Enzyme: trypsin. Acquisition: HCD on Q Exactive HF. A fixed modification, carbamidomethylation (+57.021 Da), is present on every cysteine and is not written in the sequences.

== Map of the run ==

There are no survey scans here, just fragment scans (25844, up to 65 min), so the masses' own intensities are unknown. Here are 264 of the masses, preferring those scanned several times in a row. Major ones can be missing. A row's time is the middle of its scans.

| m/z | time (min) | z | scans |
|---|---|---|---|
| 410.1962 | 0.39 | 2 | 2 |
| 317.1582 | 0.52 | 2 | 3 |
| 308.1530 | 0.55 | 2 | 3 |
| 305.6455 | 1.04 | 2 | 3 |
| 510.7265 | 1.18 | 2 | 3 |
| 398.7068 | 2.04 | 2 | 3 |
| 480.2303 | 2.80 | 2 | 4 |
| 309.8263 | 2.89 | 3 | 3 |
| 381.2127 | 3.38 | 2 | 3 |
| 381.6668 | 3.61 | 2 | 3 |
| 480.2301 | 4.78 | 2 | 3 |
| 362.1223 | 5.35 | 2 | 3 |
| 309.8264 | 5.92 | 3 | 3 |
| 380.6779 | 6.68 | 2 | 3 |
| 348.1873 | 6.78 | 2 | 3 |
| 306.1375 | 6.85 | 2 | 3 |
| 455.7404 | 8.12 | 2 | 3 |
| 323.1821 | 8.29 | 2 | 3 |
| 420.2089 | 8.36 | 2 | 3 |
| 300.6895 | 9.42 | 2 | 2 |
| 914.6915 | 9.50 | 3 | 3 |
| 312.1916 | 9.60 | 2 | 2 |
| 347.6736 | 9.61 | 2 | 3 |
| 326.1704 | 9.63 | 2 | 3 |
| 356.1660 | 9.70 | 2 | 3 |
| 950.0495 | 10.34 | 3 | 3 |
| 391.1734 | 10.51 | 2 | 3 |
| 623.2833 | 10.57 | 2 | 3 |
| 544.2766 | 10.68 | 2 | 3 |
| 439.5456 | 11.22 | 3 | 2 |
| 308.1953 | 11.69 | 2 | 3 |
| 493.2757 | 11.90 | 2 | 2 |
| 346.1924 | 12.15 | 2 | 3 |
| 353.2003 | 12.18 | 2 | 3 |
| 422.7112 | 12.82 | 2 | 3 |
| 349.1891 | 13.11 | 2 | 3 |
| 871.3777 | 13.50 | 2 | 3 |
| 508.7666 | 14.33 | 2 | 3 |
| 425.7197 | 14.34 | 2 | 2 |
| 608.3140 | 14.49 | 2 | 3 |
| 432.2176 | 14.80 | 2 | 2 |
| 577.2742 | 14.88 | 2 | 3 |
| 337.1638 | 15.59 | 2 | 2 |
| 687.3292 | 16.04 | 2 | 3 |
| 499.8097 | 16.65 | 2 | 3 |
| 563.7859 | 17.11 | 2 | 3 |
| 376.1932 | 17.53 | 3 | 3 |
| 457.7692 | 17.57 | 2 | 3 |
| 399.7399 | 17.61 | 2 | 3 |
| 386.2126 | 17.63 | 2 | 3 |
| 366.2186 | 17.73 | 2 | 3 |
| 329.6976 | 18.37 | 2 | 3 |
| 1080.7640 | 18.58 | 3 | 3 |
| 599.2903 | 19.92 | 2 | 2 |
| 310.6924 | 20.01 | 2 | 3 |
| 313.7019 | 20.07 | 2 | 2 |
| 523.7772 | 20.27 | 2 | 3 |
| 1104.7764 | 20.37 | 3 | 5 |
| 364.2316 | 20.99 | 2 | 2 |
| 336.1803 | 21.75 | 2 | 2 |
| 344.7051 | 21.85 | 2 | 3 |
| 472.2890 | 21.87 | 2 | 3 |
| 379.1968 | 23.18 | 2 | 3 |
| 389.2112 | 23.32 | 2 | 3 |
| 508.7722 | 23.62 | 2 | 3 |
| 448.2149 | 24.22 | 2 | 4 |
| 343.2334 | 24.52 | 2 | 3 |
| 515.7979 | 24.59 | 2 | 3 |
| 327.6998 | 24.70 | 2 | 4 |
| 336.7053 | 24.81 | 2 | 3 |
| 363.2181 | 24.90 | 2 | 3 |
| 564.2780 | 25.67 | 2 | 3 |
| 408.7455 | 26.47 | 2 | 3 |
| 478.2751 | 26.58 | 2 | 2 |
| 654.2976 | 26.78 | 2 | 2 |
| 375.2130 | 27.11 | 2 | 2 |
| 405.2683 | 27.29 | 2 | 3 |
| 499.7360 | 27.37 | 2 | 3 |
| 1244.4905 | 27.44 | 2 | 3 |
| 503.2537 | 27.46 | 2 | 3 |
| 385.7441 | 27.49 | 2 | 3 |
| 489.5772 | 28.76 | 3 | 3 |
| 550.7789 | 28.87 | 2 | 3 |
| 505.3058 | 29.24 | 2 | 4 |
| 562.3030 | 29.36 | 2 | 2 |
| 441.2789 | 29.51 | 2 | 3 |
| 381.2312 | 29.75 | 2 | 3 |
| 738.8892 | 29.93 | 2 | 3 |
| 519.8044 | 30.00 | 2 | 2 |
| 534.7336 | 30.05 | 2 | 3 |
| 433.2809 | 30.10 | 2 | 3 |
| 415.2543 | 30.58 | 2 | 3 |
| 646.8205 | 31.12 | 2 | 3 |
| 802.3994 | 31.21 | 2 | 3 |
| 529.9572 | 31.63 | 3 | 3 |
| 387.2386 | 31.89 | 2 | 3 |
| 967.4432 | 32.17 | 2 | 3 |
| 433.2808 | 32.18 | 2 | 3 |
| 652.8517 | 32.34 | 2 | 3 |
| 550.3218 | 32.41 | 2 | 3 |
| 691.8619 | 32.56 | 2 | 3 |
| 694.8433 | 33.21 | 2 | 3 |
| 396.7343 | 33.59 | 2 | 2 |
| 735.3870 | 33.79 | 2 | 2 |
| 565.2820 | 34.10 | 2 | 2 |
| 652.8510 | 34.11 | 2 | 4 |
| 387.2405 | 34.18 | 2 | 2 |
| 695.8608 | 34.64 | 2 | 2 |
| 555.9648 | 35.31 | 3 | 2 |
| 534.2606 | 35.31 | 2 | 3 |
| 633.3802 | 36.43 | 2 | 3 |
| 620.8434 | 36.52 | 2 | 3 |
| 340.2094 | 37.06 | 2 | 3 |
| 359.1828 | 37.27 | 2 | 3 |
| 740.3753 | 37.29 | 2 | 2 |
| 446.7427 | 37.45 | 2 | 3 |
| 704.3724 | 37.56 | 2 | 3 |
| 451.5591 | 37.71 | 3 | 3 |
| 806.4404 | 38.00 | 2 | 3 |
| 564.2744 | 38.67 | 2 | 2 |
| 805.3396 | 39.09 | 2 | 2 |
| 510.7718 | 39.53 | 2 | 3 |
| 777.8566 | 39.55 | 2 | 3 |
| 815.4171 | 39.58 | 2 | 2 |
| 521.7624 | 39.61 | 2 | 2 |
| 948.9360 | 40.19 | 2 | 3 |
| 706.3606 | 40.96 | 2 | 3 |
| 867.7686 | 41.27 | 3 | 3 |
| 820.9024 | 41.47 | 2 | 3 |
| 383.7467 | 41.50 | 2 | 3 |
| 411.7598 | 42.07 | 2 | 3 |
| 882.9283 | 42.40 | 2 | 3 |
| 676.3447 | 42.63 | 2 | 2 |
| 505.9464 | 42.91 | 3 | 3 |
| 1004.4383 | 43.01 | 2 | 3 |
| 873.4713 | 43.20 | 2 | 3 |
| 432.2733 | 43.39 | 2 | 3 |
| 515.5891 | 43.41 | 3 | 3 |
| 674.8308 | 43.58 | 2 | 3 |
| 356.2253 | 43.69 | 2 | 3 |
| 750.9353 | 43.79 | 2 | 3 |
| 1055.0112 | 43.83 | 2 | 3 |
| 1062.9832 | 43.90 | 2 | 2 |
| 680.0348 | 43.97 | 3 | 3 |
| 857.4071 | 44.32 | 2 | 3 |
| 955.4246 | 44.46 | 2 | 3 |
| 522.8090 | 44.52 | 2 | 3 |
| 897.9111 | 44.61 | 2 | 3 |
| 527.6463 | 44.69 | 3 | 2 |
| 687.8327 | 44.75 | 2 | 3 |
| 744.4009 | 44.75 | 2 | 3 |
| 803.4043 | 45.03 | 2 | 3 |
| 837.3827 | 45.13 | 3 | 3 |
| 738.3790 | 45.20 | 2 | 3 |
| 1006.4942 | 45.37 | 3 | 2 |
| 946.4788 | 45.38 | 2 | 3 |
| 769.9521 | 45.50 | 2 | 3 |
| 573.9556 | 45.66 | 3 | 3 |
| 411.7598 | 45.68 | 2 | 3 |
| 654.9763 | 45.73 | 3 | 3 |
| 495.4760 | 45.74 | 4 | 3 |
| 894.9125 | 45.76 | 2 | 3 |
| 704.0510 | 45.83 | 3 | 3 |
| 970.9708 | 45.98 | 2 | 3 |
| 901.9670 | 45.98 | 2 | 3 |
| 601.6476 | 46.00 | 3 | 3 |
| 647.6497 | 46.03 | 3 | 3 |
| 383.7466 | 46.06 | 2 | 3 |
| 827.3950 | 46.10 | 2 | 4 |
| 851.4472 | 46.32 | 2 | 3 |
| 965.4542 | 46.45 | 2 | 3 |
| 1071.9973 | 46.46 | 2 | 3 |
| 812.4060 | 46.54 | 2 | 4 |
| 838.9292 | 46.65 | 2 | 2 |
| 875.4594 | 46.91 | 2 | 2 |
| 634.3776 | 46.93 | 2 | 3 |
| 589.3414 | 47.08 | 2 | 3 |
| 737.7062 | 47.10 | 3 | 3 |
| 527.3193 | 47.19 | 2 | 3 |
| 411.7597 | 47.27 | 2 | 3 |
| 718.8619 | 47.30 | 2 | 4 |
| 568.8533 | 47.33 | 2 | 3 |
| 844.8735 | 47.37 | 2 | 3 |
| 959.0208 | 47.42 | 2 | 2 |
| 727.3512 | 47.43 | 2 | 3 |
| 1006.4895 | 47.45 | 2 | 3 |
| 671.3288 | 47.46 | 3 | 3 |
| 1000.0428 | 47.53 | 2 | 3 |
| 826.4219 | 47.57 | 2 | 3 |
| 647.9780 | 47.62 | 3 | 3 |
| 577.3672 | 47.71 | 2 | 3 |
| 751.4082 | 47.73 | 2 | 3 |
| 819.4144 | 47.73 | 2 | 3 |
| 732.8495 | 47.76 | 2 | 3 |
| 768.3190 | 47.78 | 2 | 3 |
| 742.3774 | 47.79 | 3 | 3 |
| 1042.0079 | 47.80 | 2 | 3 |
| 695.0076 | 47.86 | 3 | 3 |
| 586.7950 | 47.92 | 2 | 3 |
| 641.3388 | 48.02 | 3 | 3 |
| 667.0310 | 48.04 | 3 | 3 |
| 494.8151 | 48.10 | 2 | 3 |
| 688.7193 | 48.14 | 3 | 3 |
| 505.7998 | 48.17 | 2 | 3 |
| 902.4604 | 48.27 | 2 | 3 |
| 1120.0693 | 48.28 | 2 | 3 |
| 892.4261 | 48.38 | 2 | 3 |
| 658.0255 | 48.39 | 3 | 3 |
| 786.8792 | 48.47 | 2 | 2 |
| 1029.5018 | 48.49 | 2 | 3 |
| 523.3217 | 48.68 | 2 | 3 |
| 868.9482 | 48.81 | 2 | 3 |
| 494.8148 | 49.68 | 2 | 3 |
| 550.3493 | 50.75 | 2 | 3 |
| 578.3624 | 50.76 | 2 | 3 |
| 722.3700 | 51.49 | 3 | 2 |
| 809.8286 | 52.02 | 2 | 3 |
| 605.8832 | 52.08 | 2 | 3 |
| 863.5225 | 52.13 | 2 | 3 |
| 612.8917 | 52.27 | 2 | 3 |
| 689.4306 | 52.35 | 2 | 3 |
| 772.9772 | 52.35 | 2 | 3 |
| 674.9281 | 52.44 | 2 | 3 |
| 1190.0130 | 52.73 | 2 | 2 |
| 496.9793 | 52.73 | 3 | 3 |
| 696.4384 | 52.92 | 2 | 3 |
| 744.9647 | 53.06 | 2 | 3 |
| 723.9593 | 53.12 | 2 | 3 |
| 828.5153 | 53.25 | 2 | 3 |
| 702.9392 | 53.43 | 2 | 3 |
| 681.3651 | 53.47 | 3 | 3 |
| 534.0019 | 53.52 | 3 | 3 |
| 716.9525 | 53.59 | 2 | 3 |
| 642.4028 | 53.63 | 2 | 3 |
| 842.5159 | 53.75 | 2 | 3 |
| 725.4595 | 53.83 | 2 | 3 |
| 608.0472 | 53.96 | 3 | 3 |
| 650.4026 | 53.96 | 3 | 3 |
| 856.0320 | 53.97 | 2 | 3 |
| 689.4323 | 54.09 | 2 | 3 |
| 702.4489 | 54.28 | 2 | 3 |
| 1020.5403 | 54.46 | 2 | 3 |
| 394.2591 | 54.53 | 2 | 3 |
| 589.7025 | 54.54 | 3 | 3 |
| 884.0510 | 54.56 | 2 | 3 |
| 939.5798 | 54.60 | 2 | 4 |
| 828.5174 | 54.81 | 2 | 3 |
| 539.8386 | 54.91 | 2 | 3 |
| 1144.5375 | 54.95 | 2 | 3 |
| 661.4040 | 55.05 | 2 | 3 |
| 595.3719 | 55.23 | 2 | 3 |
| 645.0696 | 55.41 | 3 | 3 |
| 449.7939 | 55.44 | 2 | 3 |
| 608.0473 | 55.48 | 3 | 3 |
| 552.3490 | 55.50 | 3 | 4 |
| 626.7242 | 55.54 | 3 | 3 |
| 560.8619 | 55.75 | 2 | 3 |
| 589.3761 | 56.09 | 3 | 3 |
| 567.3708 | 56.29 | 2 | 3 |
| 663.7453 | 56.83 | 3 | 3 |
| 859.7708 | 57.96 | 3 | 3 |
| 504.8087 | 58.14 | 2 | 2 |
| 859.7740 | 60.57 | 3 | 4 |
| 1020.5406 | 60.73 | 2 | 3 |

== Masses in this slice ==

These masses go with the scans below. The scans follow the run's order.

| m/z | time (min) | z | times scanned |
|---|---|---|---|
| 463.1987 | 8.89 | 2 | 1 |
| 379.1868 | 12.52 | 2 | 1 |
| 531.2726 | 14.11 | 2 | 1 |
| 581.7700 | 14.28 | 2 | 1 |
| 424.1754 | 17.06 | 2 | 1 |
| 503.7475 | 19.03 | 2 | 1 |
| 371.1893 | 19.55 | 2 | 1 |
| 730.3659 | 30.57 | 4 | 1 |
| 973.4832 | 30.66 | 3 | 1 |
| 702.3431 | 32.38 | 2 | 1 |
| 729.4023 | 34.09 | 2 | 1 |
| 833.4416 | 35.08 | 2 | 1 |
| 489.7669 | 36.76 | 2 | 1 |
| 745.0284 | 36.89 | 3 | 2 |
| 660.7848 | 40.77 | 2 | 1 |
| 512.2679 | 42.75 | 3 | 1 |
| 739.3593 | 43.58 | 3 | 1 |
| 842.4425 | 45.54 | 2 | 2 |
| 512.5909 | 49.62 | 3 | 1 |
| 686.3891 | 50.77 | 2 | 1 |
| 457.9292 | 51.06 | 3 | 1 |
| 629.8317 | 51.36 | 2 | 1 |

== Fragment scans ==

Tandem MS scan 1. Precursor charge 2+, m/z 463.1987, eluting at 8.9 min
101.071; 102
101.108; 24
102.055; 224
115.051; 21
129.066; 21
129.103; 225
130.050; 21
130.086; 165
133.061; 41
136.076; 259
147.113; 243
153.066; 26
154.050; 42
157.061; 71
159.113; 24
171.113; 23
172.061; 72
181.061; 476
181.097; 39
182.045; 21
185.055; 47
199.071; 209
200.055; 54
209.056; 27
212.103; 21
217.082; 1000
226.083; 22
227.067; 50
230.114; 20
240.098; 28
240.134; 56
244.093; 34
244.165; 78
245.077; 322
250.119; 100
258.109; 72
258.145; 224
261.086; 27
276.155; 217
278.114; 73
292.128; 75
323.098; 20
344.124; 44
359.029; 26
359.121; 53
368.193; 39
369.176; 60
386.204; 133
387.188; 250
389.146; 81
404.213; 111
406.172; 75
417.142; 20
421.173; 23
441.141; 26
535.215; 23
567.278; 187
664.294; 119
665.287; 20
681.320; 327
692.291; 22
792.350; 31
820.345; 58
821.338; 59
Annotation:
147.113 → y1
276.155 → y2
404.213 → y3
567.278 → y4
681.320 → y5
245.077 → b2
359.121 → b3
129.103 → y1-H2O
130.086 → y1-NH3
258.145 → y2-H2O
386.204 → y3-H2O
387.188 → y3-NH3
664.294 → y5-NH3
792.350 → y6-H2O
227.067 → b2-H2O
217.082 → a2
226.083 → internal EN-H2O
230.114 → internal QE-CO
240.098 → internal QE-H2O
244.093 → internal EN
250.119 → internal NY-CO
258.109 → internal QE
278.114 → internal NY
292.128 → internal YQ
406.172 → internal NYQ
421.173 → internal YQE
535.215 → internal ENYQ
101.071 → immonium Q
101.108 → immonium K
102.055 → immonium E
136.076 → immonium Y
Best hit: DENYQEK (prob. 0.99)

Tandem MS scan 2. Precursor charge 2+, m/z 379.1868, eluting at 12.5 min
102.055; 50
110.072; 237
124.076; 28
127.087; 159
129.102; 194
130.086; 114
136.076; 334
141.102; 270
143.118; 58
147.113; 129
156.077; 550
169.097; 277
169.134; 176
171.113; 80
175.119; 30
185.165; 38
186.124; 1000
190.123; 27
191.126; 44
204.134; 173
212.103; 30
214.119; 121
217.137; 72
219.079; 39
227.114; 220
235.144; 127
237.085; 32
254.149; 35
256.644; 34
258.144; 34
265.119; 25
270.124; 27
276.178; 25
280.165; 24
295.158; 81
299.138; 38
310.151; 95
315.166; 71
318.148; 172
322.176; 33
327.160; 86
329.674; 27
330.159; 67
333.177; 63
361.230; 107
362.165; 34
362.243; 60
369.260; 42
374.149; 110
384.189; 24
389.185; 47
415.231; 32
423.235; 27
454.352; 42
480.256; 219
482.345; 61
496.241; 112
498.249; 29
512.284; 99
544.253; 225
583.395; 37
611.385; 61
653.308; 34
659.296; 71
Annotation:
156.077 → y1
227.114 → y2
374.149 → y3
544.253 → y5
214.119 → b2
310.151 → y3-CH4SO
423.235 → y4-CH4SO
480.256 → y5-CH4SO
186.124 → a2
318.148 → internal GIM[Oxidation]
389.185 → internal GIM[Oxidation]A
110.072 → immonium H
Best hit: NVGIM[Oxidation]AH (prob. 0.95)

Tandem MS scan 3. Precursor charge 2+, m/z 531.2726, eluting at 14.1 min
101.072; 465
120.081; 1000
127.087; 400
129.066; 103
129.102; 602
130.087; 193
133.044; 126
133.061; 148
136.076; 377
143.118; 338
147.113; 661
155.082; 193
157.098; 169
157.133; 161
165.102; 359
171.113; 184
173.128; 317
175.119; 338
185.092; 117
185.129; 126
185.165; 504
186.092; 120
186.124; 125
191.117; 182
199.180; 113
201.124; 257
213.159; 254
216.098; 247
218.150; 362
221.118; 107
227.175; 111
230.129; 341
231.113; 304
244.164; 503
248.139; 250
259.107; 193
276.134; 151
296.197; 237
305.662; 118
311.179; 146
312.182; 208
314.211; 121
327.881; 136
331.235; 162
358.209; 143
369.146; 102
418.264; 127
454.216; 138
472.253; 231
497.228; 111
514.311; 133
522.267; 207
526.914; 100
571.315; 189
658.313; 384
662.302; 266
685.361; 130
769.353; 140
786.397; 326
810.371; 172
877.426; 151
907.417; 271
Annotation:
147.113 → y1
244.164 → y2
358.209 → y3
472.253 → y4
571.315 → y5
685.361 → y6
786.397 → y7
276.134 → b2
129.102 → y1-H2O
130.087 → y1-NH3
259.107 → b2-NH3
101.072 → a1
248.139 → a2
522.267 → p-H2O 2+
120.081 → immonium F
Best hit: QFTNVNNPK (prob. 0.99)

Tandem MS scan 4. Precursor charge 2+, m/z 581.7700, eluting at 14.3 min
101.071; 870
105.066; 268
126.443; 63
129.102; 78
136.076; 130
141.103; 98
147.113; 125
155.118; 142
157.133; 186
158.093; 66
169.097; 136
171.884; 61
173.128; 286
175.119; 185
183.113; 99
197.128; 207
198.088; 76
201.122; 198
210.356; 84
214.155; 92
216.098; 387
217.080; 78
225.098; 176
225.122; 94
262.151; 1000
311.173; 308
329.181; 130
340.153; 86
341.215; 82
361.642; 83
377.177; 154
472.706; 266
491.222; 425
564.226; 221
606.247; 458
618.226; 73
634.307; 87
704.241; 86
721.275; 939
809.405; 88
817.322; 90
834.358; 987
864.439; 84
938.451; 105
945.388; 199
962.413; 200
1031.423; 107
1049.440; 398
Annotation:
175.119 → y1
262.151 → y2
377.177 → y3
491.222 → y4
606.247 → y5
721.275 → y6
834.358 → y7
962.413 → y8
1049.440 → y9
201.122 → b2
329.181 → b3
158.093 → y1-NH3
704.241 → y6-NH3
817.322 → y7-NH3
945.388 → y8-NH3
472.706 → y8-H2O 2+
183.113 → b2-H2O
311.173 → b3-H2O
173.128 → a2
198.088 → internal SQ-H2O
216.098 → internal SQ
101.071 → immonium Q
Best hit: LSQLDDNDSR (prob. 0.99)

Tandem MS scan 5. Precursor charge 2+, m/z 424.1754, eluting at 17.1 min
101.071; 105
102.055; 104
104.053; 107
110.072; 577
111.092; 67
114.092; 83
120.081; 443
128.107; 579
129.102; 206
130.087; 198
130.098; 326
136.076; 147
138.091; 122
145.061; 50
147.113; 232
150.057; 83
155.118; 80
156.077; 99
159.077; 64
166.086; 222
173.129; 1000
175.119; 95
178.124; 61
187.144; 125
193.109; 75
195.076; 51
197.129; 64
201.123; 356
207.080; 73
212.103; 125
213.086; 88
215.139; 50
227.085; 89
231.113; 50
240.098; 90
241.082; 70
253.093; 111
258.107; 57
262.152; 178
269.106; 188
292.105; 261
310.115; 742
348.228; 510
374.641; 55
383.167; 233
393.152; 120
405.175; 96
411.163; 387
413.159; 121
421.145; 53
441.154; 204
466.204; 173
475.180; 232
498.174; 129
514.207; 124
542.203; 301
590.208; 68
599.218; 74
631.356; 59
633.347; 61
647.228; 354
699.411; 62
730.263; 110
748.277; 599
Annotation:
150.057 → y1
207.080 → y2
475.180 → y4
590.208 → y5
647.228 → y6
748.277 → y7
374.641 → y7 2+
201.123 → b2
730.263 → y7-H2O
173.129 → a2
310.115 → internal GDH
411.163 → internal TGDH
441.154 → internal GDHM
104.053 → immonium M
110.072 → immonium H
Best hit: VTGDHMGM (prob. 0.99)

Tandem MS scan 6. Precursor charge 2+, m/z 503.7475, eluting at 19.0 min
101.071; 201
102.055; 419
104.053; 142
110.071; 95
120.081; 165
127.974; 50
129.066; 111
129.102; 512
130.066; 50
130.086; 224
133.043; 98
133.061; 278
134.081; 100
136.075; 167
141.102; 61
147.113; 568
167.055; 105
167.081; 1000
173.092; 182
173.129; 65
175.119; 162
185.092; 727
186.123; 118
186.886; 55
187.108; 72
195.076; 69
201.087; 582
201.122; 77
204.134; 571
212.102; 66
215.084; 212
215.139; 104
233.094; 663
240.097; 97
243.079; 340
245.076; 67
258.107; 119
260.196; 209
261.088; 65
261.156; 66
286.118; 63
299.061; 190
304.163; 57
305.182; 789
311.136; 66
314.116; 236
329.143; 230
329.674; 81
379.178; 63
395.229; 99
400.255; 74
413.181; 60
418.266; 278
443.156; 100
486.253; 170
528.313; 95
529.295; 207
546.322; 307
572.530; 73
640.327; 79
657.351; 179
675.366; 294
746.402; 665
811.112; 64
Annotation:
147.113 → y1
204.134 → y2
305.182 → y3
418.266 → y4
546.322 → y5
675.366 → y6
746.402 → y7
261.088 → b2
129.102 → y1-H2O
130.086 → y1-NH3
186.123 → y2-H2O
187.108 → y2-NH3
400.255 → y4-H2O
201.122 → y4-NH3 2+
528.313 → y5-H2O
529.295 → y5-NH3
657.351 → y6-H2O
329.674 → y6-NH3 2+
243.079 → b2-H2O
314.116 → b3-H2O
443.156 → b4-H2O
102.055 → a1
233.094 → a2
173.092 → internal AE-CO
201.087 → internal AE
215.139 → internal LT
240.097 → internal EQ-H2O
258.107 → internal EQ
311.136 → internal AEQ-H2O
329.143 → internal AEQ
101.071 → immonium Q
104.053 → immonium M
Best hit: EMAEQLTGK (prob. 0.99)

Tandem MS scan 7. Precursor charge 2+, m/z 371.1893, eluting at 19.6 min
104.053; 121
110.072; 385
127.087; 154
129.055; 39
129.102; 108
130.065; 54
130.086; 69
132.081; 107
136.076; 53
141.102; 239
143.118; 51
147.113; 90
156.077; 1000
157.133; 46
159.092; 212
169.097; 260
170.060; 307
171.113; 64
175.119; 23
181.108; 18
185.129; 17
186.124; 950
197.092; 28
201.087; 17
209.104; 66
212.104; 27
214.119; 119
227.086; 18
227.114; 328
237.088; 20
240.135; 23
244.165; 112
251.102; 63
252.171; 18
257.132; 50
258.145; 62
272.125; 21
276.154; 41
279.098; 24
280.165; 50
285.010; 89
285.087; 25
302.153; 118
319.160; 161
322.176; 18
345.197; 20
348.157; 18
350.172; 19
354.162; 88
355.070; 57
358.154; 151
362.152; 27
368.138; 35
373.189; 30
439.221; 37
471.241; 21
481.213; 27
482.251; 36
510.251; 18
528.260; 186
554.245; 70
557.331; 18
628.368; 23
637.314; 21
Against scan 2, the neutral mass is about 16.00 Da lighter. The peaks in common include scan 2's b2, y1 and y2. Moved by the same mass: that scan's y3 to 358.154, y5 to 528.260.
Annotation:
156.077 → y1
227.114 → y2
358.154 → y3
471.241 → y4
528.260 → y5
214.119 → b2
209.104 → y2-H2O
197.092 → b2-NH3
186.124 → a2
143.118 → internal GI-CO
171.113 → internal GI
302.153 → internal GIM
373.189 → internal GIMA
104.053 → immonium M
110.072 → immonium H
Best hit: NVGIMAH (prob. 0.98)

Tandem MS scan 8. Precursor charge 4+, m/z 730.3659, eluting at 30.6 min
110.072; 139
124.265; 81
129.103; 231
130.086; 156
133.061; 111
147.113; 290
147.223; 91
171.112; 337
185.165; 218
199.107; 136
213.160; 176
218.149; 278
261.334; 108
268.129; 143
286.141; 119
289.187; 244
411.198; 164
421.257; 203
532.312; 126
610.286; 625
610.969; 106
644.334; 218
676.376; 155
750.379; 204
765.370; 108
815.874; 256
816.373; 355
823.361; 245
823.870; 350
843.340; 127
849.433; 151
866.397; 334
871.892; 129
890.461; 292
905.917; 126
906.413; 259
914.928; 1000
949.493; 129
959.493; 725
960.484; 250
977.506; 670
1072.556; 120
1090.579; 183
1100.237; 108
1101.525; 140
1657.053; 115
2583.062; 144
Annotation:
147.113 → y1
218.149 → y2
289.187 → y3
532.312 → y6
750.379 → y8
849.433 → y9
1101.525 → y11
815.874 → y16 2+
866.397 → y17 2+
914.928 → y18 2+
610.286 → y18 3+
213.160 → b2
421.257 → b4
676.376 → b7
890.461 → b9
977.506 → b10
1090.579 → b11
129.103 → y1-H2O
130.086 → y1-NH3
905.917 → y18-H2O 2+
906.413 → y18-NH3 2+
959.493 → b10-H2O
185.165 → a2
171.112 → internal VA
199.107 → internal PT
268.129 → internal PTS-H2O
286.141 → internal PTS
110.072 → immonium H
816.373 → y16 2+ 13C
Best hit: VLAHPASVDSIPTSANQEDHVSMGSVAAK (prob. 0.99)

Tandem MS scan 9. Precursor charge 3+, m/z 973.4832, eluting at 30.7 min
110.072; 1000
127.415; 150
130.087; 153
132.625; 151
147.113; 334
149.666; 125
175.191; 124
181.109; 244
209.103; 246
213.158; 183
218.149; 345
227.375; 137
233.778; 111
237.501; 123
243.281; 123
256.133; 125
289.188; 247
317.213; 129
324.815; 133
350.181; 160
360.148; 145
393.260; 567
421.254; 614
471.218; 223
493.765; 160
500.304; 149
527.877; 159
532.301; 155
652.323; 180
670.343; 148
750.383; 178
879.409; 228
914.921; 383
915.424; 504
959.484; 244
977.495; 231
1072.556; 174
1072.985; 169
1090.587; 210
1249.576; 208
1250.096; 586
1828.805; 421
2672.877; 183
Same neutral mass as scan 8, in a different charge state and at about the same time. Recurring here: scan 8's b10, b11, y1, y2, y3, y6, y8 and y18 2+.
Annotation:
147.113 → y1
218.149 → y2
289.188 → y3
532.301 → y6
750.383 → y8
493.765 → y10 2+
914.921 → y18 2+
1249.576 → y25 2+
213.158 → b2
421.254 → b4
977.495 → b10
1090.587 → b11
130.087 → y1-NH3
500.304 → b5-H2O
959.484 → b10-H2O
393.260 → a4
181.109 → internal AH-CO
209.103 → internal AH
471.218 → internal PTSAN
110.072 → immonium H
915.424 → y18 2+ 13C
Best hit: VLAHPASVDSIPTSANQEDHVSMGSVAAK (prob. 0.90)

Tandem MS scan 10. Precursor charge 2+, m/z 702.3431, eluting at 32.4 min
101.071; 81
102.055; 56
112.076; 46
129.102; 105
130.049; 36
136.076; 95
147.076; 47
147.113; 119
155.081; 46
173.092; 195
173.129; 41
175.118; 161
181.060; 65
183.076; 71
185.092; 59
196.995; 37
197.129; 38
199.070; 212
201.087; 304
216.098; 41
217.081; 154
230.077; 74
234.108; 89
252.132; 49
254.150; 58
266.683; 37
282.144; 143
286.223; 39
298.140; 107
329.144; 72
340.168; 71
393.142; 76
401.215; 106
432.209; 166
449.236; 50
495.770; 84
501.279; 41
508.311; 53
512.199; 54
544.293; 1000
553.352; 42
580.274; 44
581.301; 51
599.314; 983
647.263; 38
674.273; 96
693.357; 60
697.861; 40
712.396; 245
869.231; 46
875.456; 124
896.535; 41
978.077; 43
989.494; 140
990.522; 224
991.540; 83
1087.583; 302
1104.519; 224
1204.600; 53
Annotation:
175.118 → y1
401.215 → y3
599.314 → y5
712.396 → y6
875.456 → y7
989.494 → y8
1104.519 → y9
201.087 → b2
581.301 → y5-H2O
183.076 → b2-H2O
282.144 → b3-H2O
512.199 → b5-NH3
674.273 → b6-H2O
102.055 → a1
173.092 → a2
230.077 → internal DN
329.144 → internal VDN
393.142 → internal DNY
136.076 → immonium Y
Best hit: EAVDNYIPTPER (prob. 0.99)

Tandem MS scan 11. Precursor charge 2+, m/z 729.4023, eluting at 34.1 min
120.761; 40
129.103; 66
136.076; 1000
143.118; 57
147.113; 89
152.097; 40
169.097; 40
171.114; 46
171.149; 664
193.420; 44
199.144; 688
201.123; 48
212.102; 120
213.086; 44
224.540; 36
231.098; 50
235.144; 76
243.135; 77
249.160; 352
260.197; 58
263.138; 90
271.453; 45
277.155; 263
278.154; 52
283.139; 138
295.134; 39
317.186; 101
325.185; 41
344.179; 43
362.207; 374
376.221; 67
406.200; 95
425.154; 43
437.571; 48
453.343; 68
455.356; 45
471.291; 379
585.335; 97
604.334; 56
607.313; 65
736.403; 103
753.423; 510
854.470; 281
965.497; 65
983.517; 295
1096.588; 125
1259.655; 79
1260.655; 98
Annotation:
147.113 → y1
260.197 → y2
471.291 → y4
585.335 → y5
753.423 → y7
854.470 → y8
983.517 → y9
1096.588 → y10
1259.655 → y11
199.144 → b2
362.207 → b3
604.334 → b5
129.103 → y1-H2O
736.403 → y7-NH3
965.497 → y9-H2O
171.149 → a2
169.097 → internal PA
212.102 → internal NP
213.086 → internal ET-H2O
231.098 → internal ET
235.144 → internal VY-CO
243.135 → internal LE
249.160 → internal YL-CO
263.138 → internal VY
277.155 → internal YL
283.139 → internal PAN
325.185 → internal PNL
344.179 → internal LET
376.221 → internal VYL
406.200 → internal YLE
136.076 → immonium Y
1260.655 → y11 13C
Best hit: VVYLETPANPNLK (prob. 0.99)

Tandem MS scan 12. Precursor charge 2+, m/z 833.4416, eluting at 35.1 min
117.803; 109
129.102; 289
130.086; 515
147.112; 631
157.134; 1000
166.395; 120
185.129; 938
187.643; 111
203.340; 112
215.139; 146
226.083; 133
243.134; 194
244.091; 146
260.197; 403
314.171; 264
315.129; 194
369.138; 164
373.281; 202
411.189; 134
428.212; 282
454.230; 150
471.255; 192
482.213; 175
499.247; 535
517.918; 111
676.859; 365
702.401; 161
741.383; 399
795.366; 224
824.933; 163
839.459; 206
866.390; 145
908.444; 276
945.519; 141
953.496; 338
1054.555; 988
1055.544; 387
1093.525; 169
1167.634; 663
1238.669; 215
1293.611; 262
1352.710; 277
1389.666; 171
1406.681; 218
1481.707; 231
Annotation:
147.112 → y1
260.197 → y2
373.281 → y3
702.401 → y6
839.459 → y7
953.496 → y8
1054.555 → y9
1167.634 → y10
1238.669 → y11
1352.710 → y12
676.859 → y12 2+
741.383 → y13 2+
185.129 → b2
314.171 → b3
428.212 → b4
499.247 → b5
1093.525 → b10
1293.611 → b12
1406.681 → b13
129.102 → y1-H2O
130.086 → y1-NH3
411.189 → b4-NH3
1389.666 → b13-NH3
157.134 → a2
471.255 → a5
824.933 → p-NH3 2+
215.139 → internal IT
226.083 → internal EN-H2O
243.134 → internal LE
244.091 → internal EN
315.129 → internal ENA
Best hit: ALENAITNHEAELIK (prob. 0.99)

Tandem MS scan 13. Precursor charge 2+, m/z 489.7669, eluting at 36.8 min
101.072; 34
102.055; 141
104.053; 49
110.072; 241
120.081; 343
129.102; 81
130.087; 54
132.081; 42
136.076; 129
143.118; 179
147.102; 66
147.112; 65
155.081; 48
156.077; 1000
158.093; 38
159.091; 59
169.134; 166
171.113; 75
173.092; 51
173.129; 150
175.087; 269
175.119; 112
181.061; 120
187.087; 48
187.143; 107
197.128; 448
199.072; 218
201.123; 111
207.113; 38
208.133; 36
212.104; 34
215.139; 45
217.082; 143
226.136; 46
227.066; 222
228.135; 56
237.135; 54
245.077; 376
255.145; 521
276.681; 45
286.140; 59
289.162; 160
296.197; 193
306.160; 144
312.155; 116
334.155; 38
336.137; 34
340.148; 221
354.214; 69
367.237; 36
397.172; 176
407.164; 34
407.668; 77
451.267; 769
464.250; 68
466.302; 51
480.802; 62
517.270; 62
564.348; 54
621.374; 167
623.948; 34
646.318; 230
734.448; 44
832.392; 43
Annotation:
156.077 → y1
255.145 → y2
354.214 → y3
451.267 → y4
226.136 → y4 2+
564.348 → y5
621.374 → y6
734.448 → y7
245.077 → b2
237.135 → y2-H2O
227.066 → b2-H2O
340.148 → b3-H2O
397.172 → b4-H2O
102.055 → a1
217.082 → a2
143.118 → internal LG-CO
169.134 → internal PV-CO
171.113 → internal LG
197.128 → internal PV
286.140 → internal DLG
296.197 → internal PVV
367.237 → internal GIPV
110.072 → immonium H
Best hit: EDLGIPVVH (prob. 0.99)

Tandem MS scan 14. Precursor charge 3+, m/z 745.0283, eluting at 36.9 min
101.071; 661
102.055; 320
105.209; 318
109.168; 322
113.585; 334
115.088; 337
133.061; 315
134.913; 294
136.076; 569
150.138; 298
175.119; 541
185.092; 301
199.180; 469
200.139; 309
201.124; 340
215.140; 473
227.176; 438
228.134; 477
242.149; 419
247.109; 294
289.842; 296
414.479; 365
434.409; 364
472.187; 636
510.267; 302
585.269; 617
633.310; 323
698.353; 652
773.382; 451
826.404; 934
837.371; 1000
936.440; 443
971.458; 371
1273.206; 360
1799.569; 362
Annotation:
175.119 → y1
633.310 → y5
837.371 → y7
936.440 → y8
472.187 → b4
585.269 → b5
698.353 → b6
826.404 → b7
228.134 → internal GAV
101.071 → immonium Q
102.055 → immonium E
Best hit: CPDVIIQPSTGGAVGM[Oxidation]TDLER via the M+1 peak (prob. 0.90)

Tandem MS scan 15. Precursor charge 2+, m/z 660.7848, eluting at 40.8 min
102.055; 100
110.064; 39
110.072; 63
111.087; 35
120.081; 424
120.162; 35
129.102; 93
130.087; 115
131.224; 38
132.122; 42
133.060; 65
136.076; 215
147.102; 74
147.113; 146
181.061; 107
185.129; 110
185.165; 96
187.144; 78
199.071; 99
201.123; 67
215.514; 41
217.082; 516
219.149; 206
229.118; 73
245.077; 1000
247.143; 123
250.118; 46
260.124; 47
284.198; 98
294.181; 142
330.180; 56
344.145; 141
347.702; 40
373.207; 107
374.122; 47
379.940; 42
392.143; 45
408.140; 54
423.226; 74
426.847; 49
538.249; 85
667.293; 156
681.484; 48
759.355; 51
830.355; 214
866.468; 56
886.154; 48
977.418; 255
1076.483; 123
Annotation:
147.113 → y1
294.181 → y2
423.226 → y3
538.249 → y4
667.293 → y5
830.355 → y6
977.418 → y7
1076.483 → y8
245.077 → b2
344.145 → b3
129.102 → y1-H2O
130.087 → y1-NH3
217.082 → a2
201.123 → internal EV-CO
219.149 → internal VF-CO
229.118 → internal EV
247.143 → internal VF
374.122 → internal EDE
392.143 → internal DEF
408.140 → internal YED
102.055 → immonium E
120.081 → immonium F
136.076 → immonium Y
Best hit: DEVFYEDEFK (prob. 0.99)

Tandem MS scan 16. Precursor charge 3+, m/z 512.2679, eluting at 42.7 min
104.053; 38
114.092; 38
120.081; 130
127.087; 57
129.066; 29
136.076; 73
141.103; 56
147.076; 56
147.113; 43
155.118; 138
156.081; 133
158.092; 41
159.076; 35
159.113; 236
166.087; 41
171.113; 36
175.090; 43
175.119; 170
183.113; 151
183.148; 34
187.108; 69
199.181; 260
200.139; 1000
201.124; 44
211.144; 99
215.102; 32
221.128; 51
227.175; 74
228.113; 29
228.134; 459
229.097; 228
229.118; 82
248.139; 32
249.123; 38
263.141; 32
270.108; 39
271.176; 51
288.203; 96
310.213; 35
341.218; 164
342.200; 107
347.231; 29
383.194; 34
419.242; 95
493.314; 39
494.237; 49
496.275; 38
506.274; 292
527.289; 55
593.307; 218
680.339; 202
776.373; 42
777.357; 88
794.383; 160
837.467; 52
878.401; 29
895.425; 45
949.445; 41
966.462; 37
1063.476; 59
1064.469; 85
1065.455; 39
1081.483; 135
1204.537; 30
Annotation:
175.119 → y1
288.203 → y2
419.242 → y3
506.274 → y4
593.307 → y5
680.339 → y6
794.383 → y7
895.425 → y8
966.462 → y9
1081.483 → y10
228.134 → b2
341.218 → b3
158.092 → y1-NH3
271.176 → y2-NH3
776.373 → y7-H2O
777.357 → y7-NH3
878.401 → y8-NH3
949.445 → y9-NH3
1063.476 → y10-H2O
1064.469 → y10-NH3
200.139 → a2
199.181 → internal II-CO
201.124 → internal ID-CO
227.175 → internal II
229.118 → internal ID
342.200 → internal IID
104.053 → immonium M
Best hit: NIIIDATNSSSMLR (prob. 0.99)

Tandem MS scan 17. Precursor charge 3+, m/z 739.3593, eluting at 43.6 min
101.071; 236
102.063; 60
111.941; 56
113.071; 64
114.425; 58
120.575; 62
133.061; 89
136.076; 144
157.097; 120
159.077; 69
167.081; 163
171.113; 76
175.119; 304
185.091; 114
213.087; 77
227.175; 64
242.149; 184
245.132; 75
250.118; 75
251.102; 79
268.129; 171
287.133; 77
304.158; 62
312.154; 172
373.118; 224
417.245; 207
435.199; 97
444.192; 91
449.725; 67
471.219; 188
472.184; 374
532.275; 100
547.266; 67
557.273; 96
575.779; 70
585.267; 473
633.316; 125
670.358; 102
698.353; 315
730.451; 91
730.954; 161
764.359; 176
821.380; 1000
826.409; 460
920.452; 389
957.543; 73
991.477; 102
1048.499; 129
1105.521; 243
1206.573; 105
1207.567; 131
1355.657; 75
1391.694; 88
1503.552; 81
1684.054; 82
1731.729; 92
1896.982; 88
Annotation:
175.119 → y1
304.158 → y2
417.245 → y3
532.275 → y4
633.316 → y5
764.359 → y6
821.380 → y7
920.452 → y8
991.477 → y9
1048.499 → y10
1105.521 → y11
1206.573 → y12
373.118 → b3
472.184 → b4
585.267 → b5
698.353 → b6
826.409 → b7
287.133 → y2-NH3
1207.567 → b12-H2O
444.192 → a4
557.273 → a5
670.358 → a6
157.097 → internal VG
159.077 → internal TG
167.081 → internal PS-H2O
171.113 → internal AV
185.091 → internal PS
213.087 → internal PD
227.175 → internal II
242.149 → internal IQ
312.154 → internal PDV
471.219 → internal PSTGGA
101.071 → immonium Q
Best hit: CPDVIIQPSTGGAVGMTDLER (prob. 0.99)

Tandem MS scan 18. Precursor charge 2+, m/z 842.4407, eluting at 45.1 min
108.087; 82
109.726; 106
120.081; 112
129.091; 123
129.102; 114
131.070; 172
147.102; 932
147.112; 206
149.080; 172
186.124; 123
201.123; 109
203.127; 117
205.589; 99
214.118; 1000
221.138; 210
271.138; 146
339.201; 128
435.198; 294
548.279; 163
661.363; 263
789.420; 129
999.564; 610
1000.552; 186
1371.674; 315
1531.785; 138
Annotation:
147.112 → y1
435.198 → y4
548.279 → y5
661.363 → y6
789.420 → y7
999.564 → y9
1371.674 → y13
214.118 → b2
129.102 → y1-H2O
201.123 → y2-NH3
186.124 → a2
271.138 → internal NVG
339.201 → internal PLQ
Best hit: VNVGGEEPLQIICGAK (prob. 0.99)

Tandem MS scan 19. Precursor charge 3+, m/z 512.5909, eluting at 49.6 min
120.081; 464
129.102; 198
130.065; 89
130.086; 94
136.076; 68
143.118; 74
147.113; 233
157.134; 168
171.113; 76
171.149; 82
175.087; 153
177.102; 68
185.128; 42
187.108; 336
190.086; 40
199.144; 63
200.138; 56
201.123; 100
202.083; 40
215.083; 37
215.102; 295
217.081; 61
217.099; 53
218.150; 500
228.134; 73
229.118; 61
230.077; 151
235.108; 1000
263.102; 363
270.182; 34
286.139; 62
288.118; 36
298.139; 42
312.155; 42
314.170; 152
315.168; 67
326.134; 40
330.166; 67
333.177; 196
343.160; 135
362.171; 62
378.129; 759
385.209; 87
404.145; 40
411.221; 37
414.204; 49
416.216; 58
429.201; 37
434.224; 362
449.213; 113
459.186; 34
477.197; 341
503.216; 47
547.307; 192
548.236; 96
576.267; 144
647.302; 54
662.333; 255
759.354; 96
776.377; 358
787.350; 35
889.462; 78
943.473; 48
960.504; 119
Annotation:
147.113 → y1
218.150 → y2
333.177 → y3
434.224 → y4
547.307 → y5
662.333 → y6
776.377 → y7
889.462 → y8
960.504 → y9
263.102 → b2
378.129 → b3
477.197 → b4
576.267 → b5
647.302 → b6
129.102 → y1-H2O
130.086 → y1-NH3
200.138 → y2-H2O
201.123 → y2-NH3
315.168 → y3-H2O
416.216 → y4-H2O
759.354 → y7-NH3
943.473 → y9-NH3
459.186 → b4-H2O
235.108 → a2
143.118 → internal VA-CO
157.134 → internal AI-CO
171.113 → internal VA
171.149 → internal VV-CO
185.128 → internal AI
187.108 → internal DV-CO
199.144 → internal VV
202.083 → internal ND-CO
215.102 → internal DV
217.081 → internal TD
228.134 → internal IN
229.118 → internal DL
230.077 → internal ND
270.182 → internal VVA
288.118 → internal TDA
312.155 → internal DLT-H2O
314.170 → internal DVV
330.166 → internal DLT
343.160 → internal IND
362.171 → internal FDV
385.209 → internal DVVA
120.081 → immonium F
Best hit: DFDVVAINDLTDAK (prob. 0.99)

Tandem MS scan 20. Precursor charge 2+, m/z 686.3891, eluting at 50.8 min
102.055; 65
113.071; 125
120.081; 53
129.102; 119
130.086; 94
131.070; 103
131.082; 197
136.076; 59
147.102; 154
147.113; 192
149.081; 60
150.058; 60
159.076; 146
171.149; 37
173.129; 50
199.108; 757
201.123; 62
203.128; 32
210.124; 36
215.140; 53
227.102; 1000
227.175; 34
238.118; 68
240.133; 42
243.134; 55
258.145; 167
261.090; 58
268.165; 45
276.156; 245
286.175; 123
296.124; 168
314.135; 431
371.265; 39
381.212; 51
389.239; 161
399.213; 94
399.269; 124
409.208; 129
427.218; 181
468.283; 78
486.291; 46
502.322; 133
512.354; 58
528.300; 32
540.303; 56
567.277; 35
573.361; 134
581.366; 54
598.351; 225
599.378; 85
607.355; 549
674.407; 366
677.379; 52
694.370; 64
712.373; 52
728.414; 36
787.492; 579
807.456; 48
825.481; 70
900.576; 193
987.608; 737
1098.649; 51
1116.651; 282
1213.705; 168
Annotation:
147.113 → y1
276.156 → y2
389.239 → y3
502.322 → y4
573.361 → y5
674.407 → y6
787.492 → y7
900.576 → y8
987.608 → y9
1116.651 → y10
1213.705 → y11
607.355 → y11 2+
159.076 → b2
129.102 → y1-H2O
130.086 → y1-NH3
258.145 → y2-H2O
1098.649 → y10-H2O
598.351 → y11-H2O 2+
238.118 → b3-H2O
567.277 → b6-H2O
131.082 → a2
677.379 → p-H2O 2+
173.129 → internal SI-CO
199.108 → internal TP
201.123 → internal SI
215.140 → internal IT
227.102 → internal PE
227.175 → internal II
243.134 → internal IE
268.165 → internal ITA-H2O
286.175 → internal ITA
296.124 → internal PES-H2O
314.135 → internal PES
427.218 → internal PESI
540.303 → internal PESII
102.055 → immonium E
Best hit: GTPESIITALIEK (prob. 0.99)

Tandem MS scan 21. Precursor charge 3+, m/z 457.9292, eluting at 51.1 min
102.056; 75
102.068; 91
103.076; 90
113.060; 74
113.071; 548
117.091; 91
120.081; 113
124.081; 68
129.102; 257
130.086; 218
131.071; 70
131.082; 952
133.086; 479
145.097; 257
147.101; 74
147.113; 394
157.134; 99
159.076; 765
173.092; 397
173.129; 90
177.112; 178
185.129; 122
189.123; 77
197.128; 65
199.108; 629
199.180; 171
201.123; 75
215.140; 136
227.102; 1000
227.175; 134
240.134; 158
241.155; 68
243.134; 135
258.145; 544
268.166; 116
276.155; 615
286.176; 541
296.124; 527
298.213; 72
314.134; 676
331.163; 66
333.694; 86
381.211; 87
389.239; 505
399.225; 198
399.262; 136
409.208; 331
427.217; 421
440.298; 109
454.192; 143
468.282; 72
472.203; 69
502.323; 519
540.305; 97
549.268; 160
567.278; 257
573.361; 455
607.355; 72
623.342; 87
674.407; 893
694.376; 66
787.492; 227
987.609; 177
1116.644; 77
Same neutral mass as scan 20, at another charge and at about the same time. Recurring here: scan 20's y3, y4, y5, y6, y7, y9, y10 and y11 2+.
Annotation:
147.113 → y1
276.155 → y2
389.239 → y3
502.323 → y4
573.361 → y5
674.407 → y6
787.492 → y7
987.609 → y9
1116.644 → y10
607.355 → y11 2+
159.076 → b2
472.203 → b5
129.102 → y1-H2O
130.086 → y1-NH3
258.145 → y2-H2O
454.192 → b5-H2O
567.278 → b6-H2O
131.082 → a2
145.097 → internal TA-CO
157.134 → internal AL-CO
173.092 → internal TA
173.129 → internal SI-CO
185.129 → internal AL
197.128 → internal IT-H2O
199.108 → internal TP
199.180 → internal II-CO
201.123 → internal SI
215.140 → internal IT
227.102 → internal PE
227.175 → internal II
243.134 → internal IE
268.166 → internal ITA-H2O
286.176 → internal ITA
296.124 → internal PES-H2O
298.213 → internal ALI
314.134 → internal PES
399.262 → internal IITA
427.217 → internal PESI
540.305 → internal PESII
102.056 → immonium E
Best hit: GTPESIITALIEK (prob. 0.99)

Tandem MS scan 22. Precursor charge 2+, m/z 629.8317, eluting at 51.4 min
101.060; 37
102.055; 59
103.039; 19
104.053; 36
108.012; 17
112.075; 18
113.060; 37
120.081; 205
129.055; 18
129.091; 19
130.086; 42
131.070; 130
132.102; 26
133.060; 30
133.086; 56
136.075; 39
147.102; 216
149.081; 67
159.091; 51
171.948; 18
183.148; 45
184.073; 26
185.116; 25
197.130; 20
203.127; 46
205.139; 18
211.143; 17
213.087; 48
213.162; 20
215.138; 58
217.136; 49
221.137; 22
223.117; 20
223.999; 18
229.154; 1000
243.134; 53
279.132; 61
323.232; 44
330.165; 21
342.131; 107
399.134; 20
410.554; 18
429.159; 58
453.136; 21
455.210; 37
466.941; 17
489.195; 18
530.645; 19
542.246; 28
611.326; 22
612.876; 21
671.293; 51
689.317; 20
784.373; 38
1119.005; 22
Annotation:
132.102 → y1
229.154 → y2
243.134 → b2
330.165 → b3
542.246 → b5
671.293 → b6
784.373 → b7
211.143 → y2-H2O
215.138 → a2
197.130 → internal VP
213.087 → internal PD
342.131 → internal PDE
429.159 → internal ESPD
455.210 → internal PDEI
102.055 → immonium E
120.081 → immonium F
Best hit: LESPDEIFVPL (prob. 0.99)

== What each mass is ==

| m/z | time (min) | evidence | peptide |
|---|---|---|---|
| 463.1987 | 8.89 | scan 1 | DENYQEK |
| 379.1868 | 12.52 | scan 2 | NVGIM[Oxidation]AH |
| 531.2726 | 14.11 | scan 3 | QFTNVNNPK |
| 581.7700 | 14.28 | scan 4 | LSQLDDNDSR |
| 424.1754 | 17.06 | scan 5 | VTGDHMGM |
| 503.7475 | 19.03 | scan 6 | EMAEQLTGK |
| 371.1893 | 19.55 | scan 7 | NVGIMAH |
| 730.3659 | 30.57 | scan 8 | VLAHPASVDSIPTSANQEDHVSMGSVAAK |
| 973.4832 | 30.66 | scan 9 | VLAHPASVDSIPTSANQEDHVSMGSVAAK |
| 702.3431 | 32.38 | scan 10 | EAVDNYIPTPER |
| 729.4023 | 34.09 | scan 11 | VVYLETPANPNLK |
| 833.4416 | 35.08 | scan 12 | ALENAITNHEAELIK |
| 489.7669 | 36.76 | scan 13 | EDLGIPVVH |
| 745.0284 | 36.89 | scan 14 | CPDVIIQPSTGGAVGM[Oxidation]TDLER via the M+1 peak |
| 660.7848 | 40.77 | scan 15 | DEVFYEDEFK |
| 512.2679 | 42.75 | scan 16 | NIIIDATNSSSMLR |
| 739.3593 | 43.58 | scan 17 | CPDVIIQPSTGGAVGMTDLER |
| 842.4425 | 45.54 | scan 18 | VNVGGEEPLQIICGAK |
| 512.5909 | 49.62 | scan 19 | DFDVVAINDLTDAK |
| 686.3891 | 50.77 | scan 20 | GTPESIITALIEK |
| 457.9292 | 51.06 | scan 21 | GTPESIITALIEK |
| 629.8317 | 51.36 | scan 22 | LESPDEIFVPL |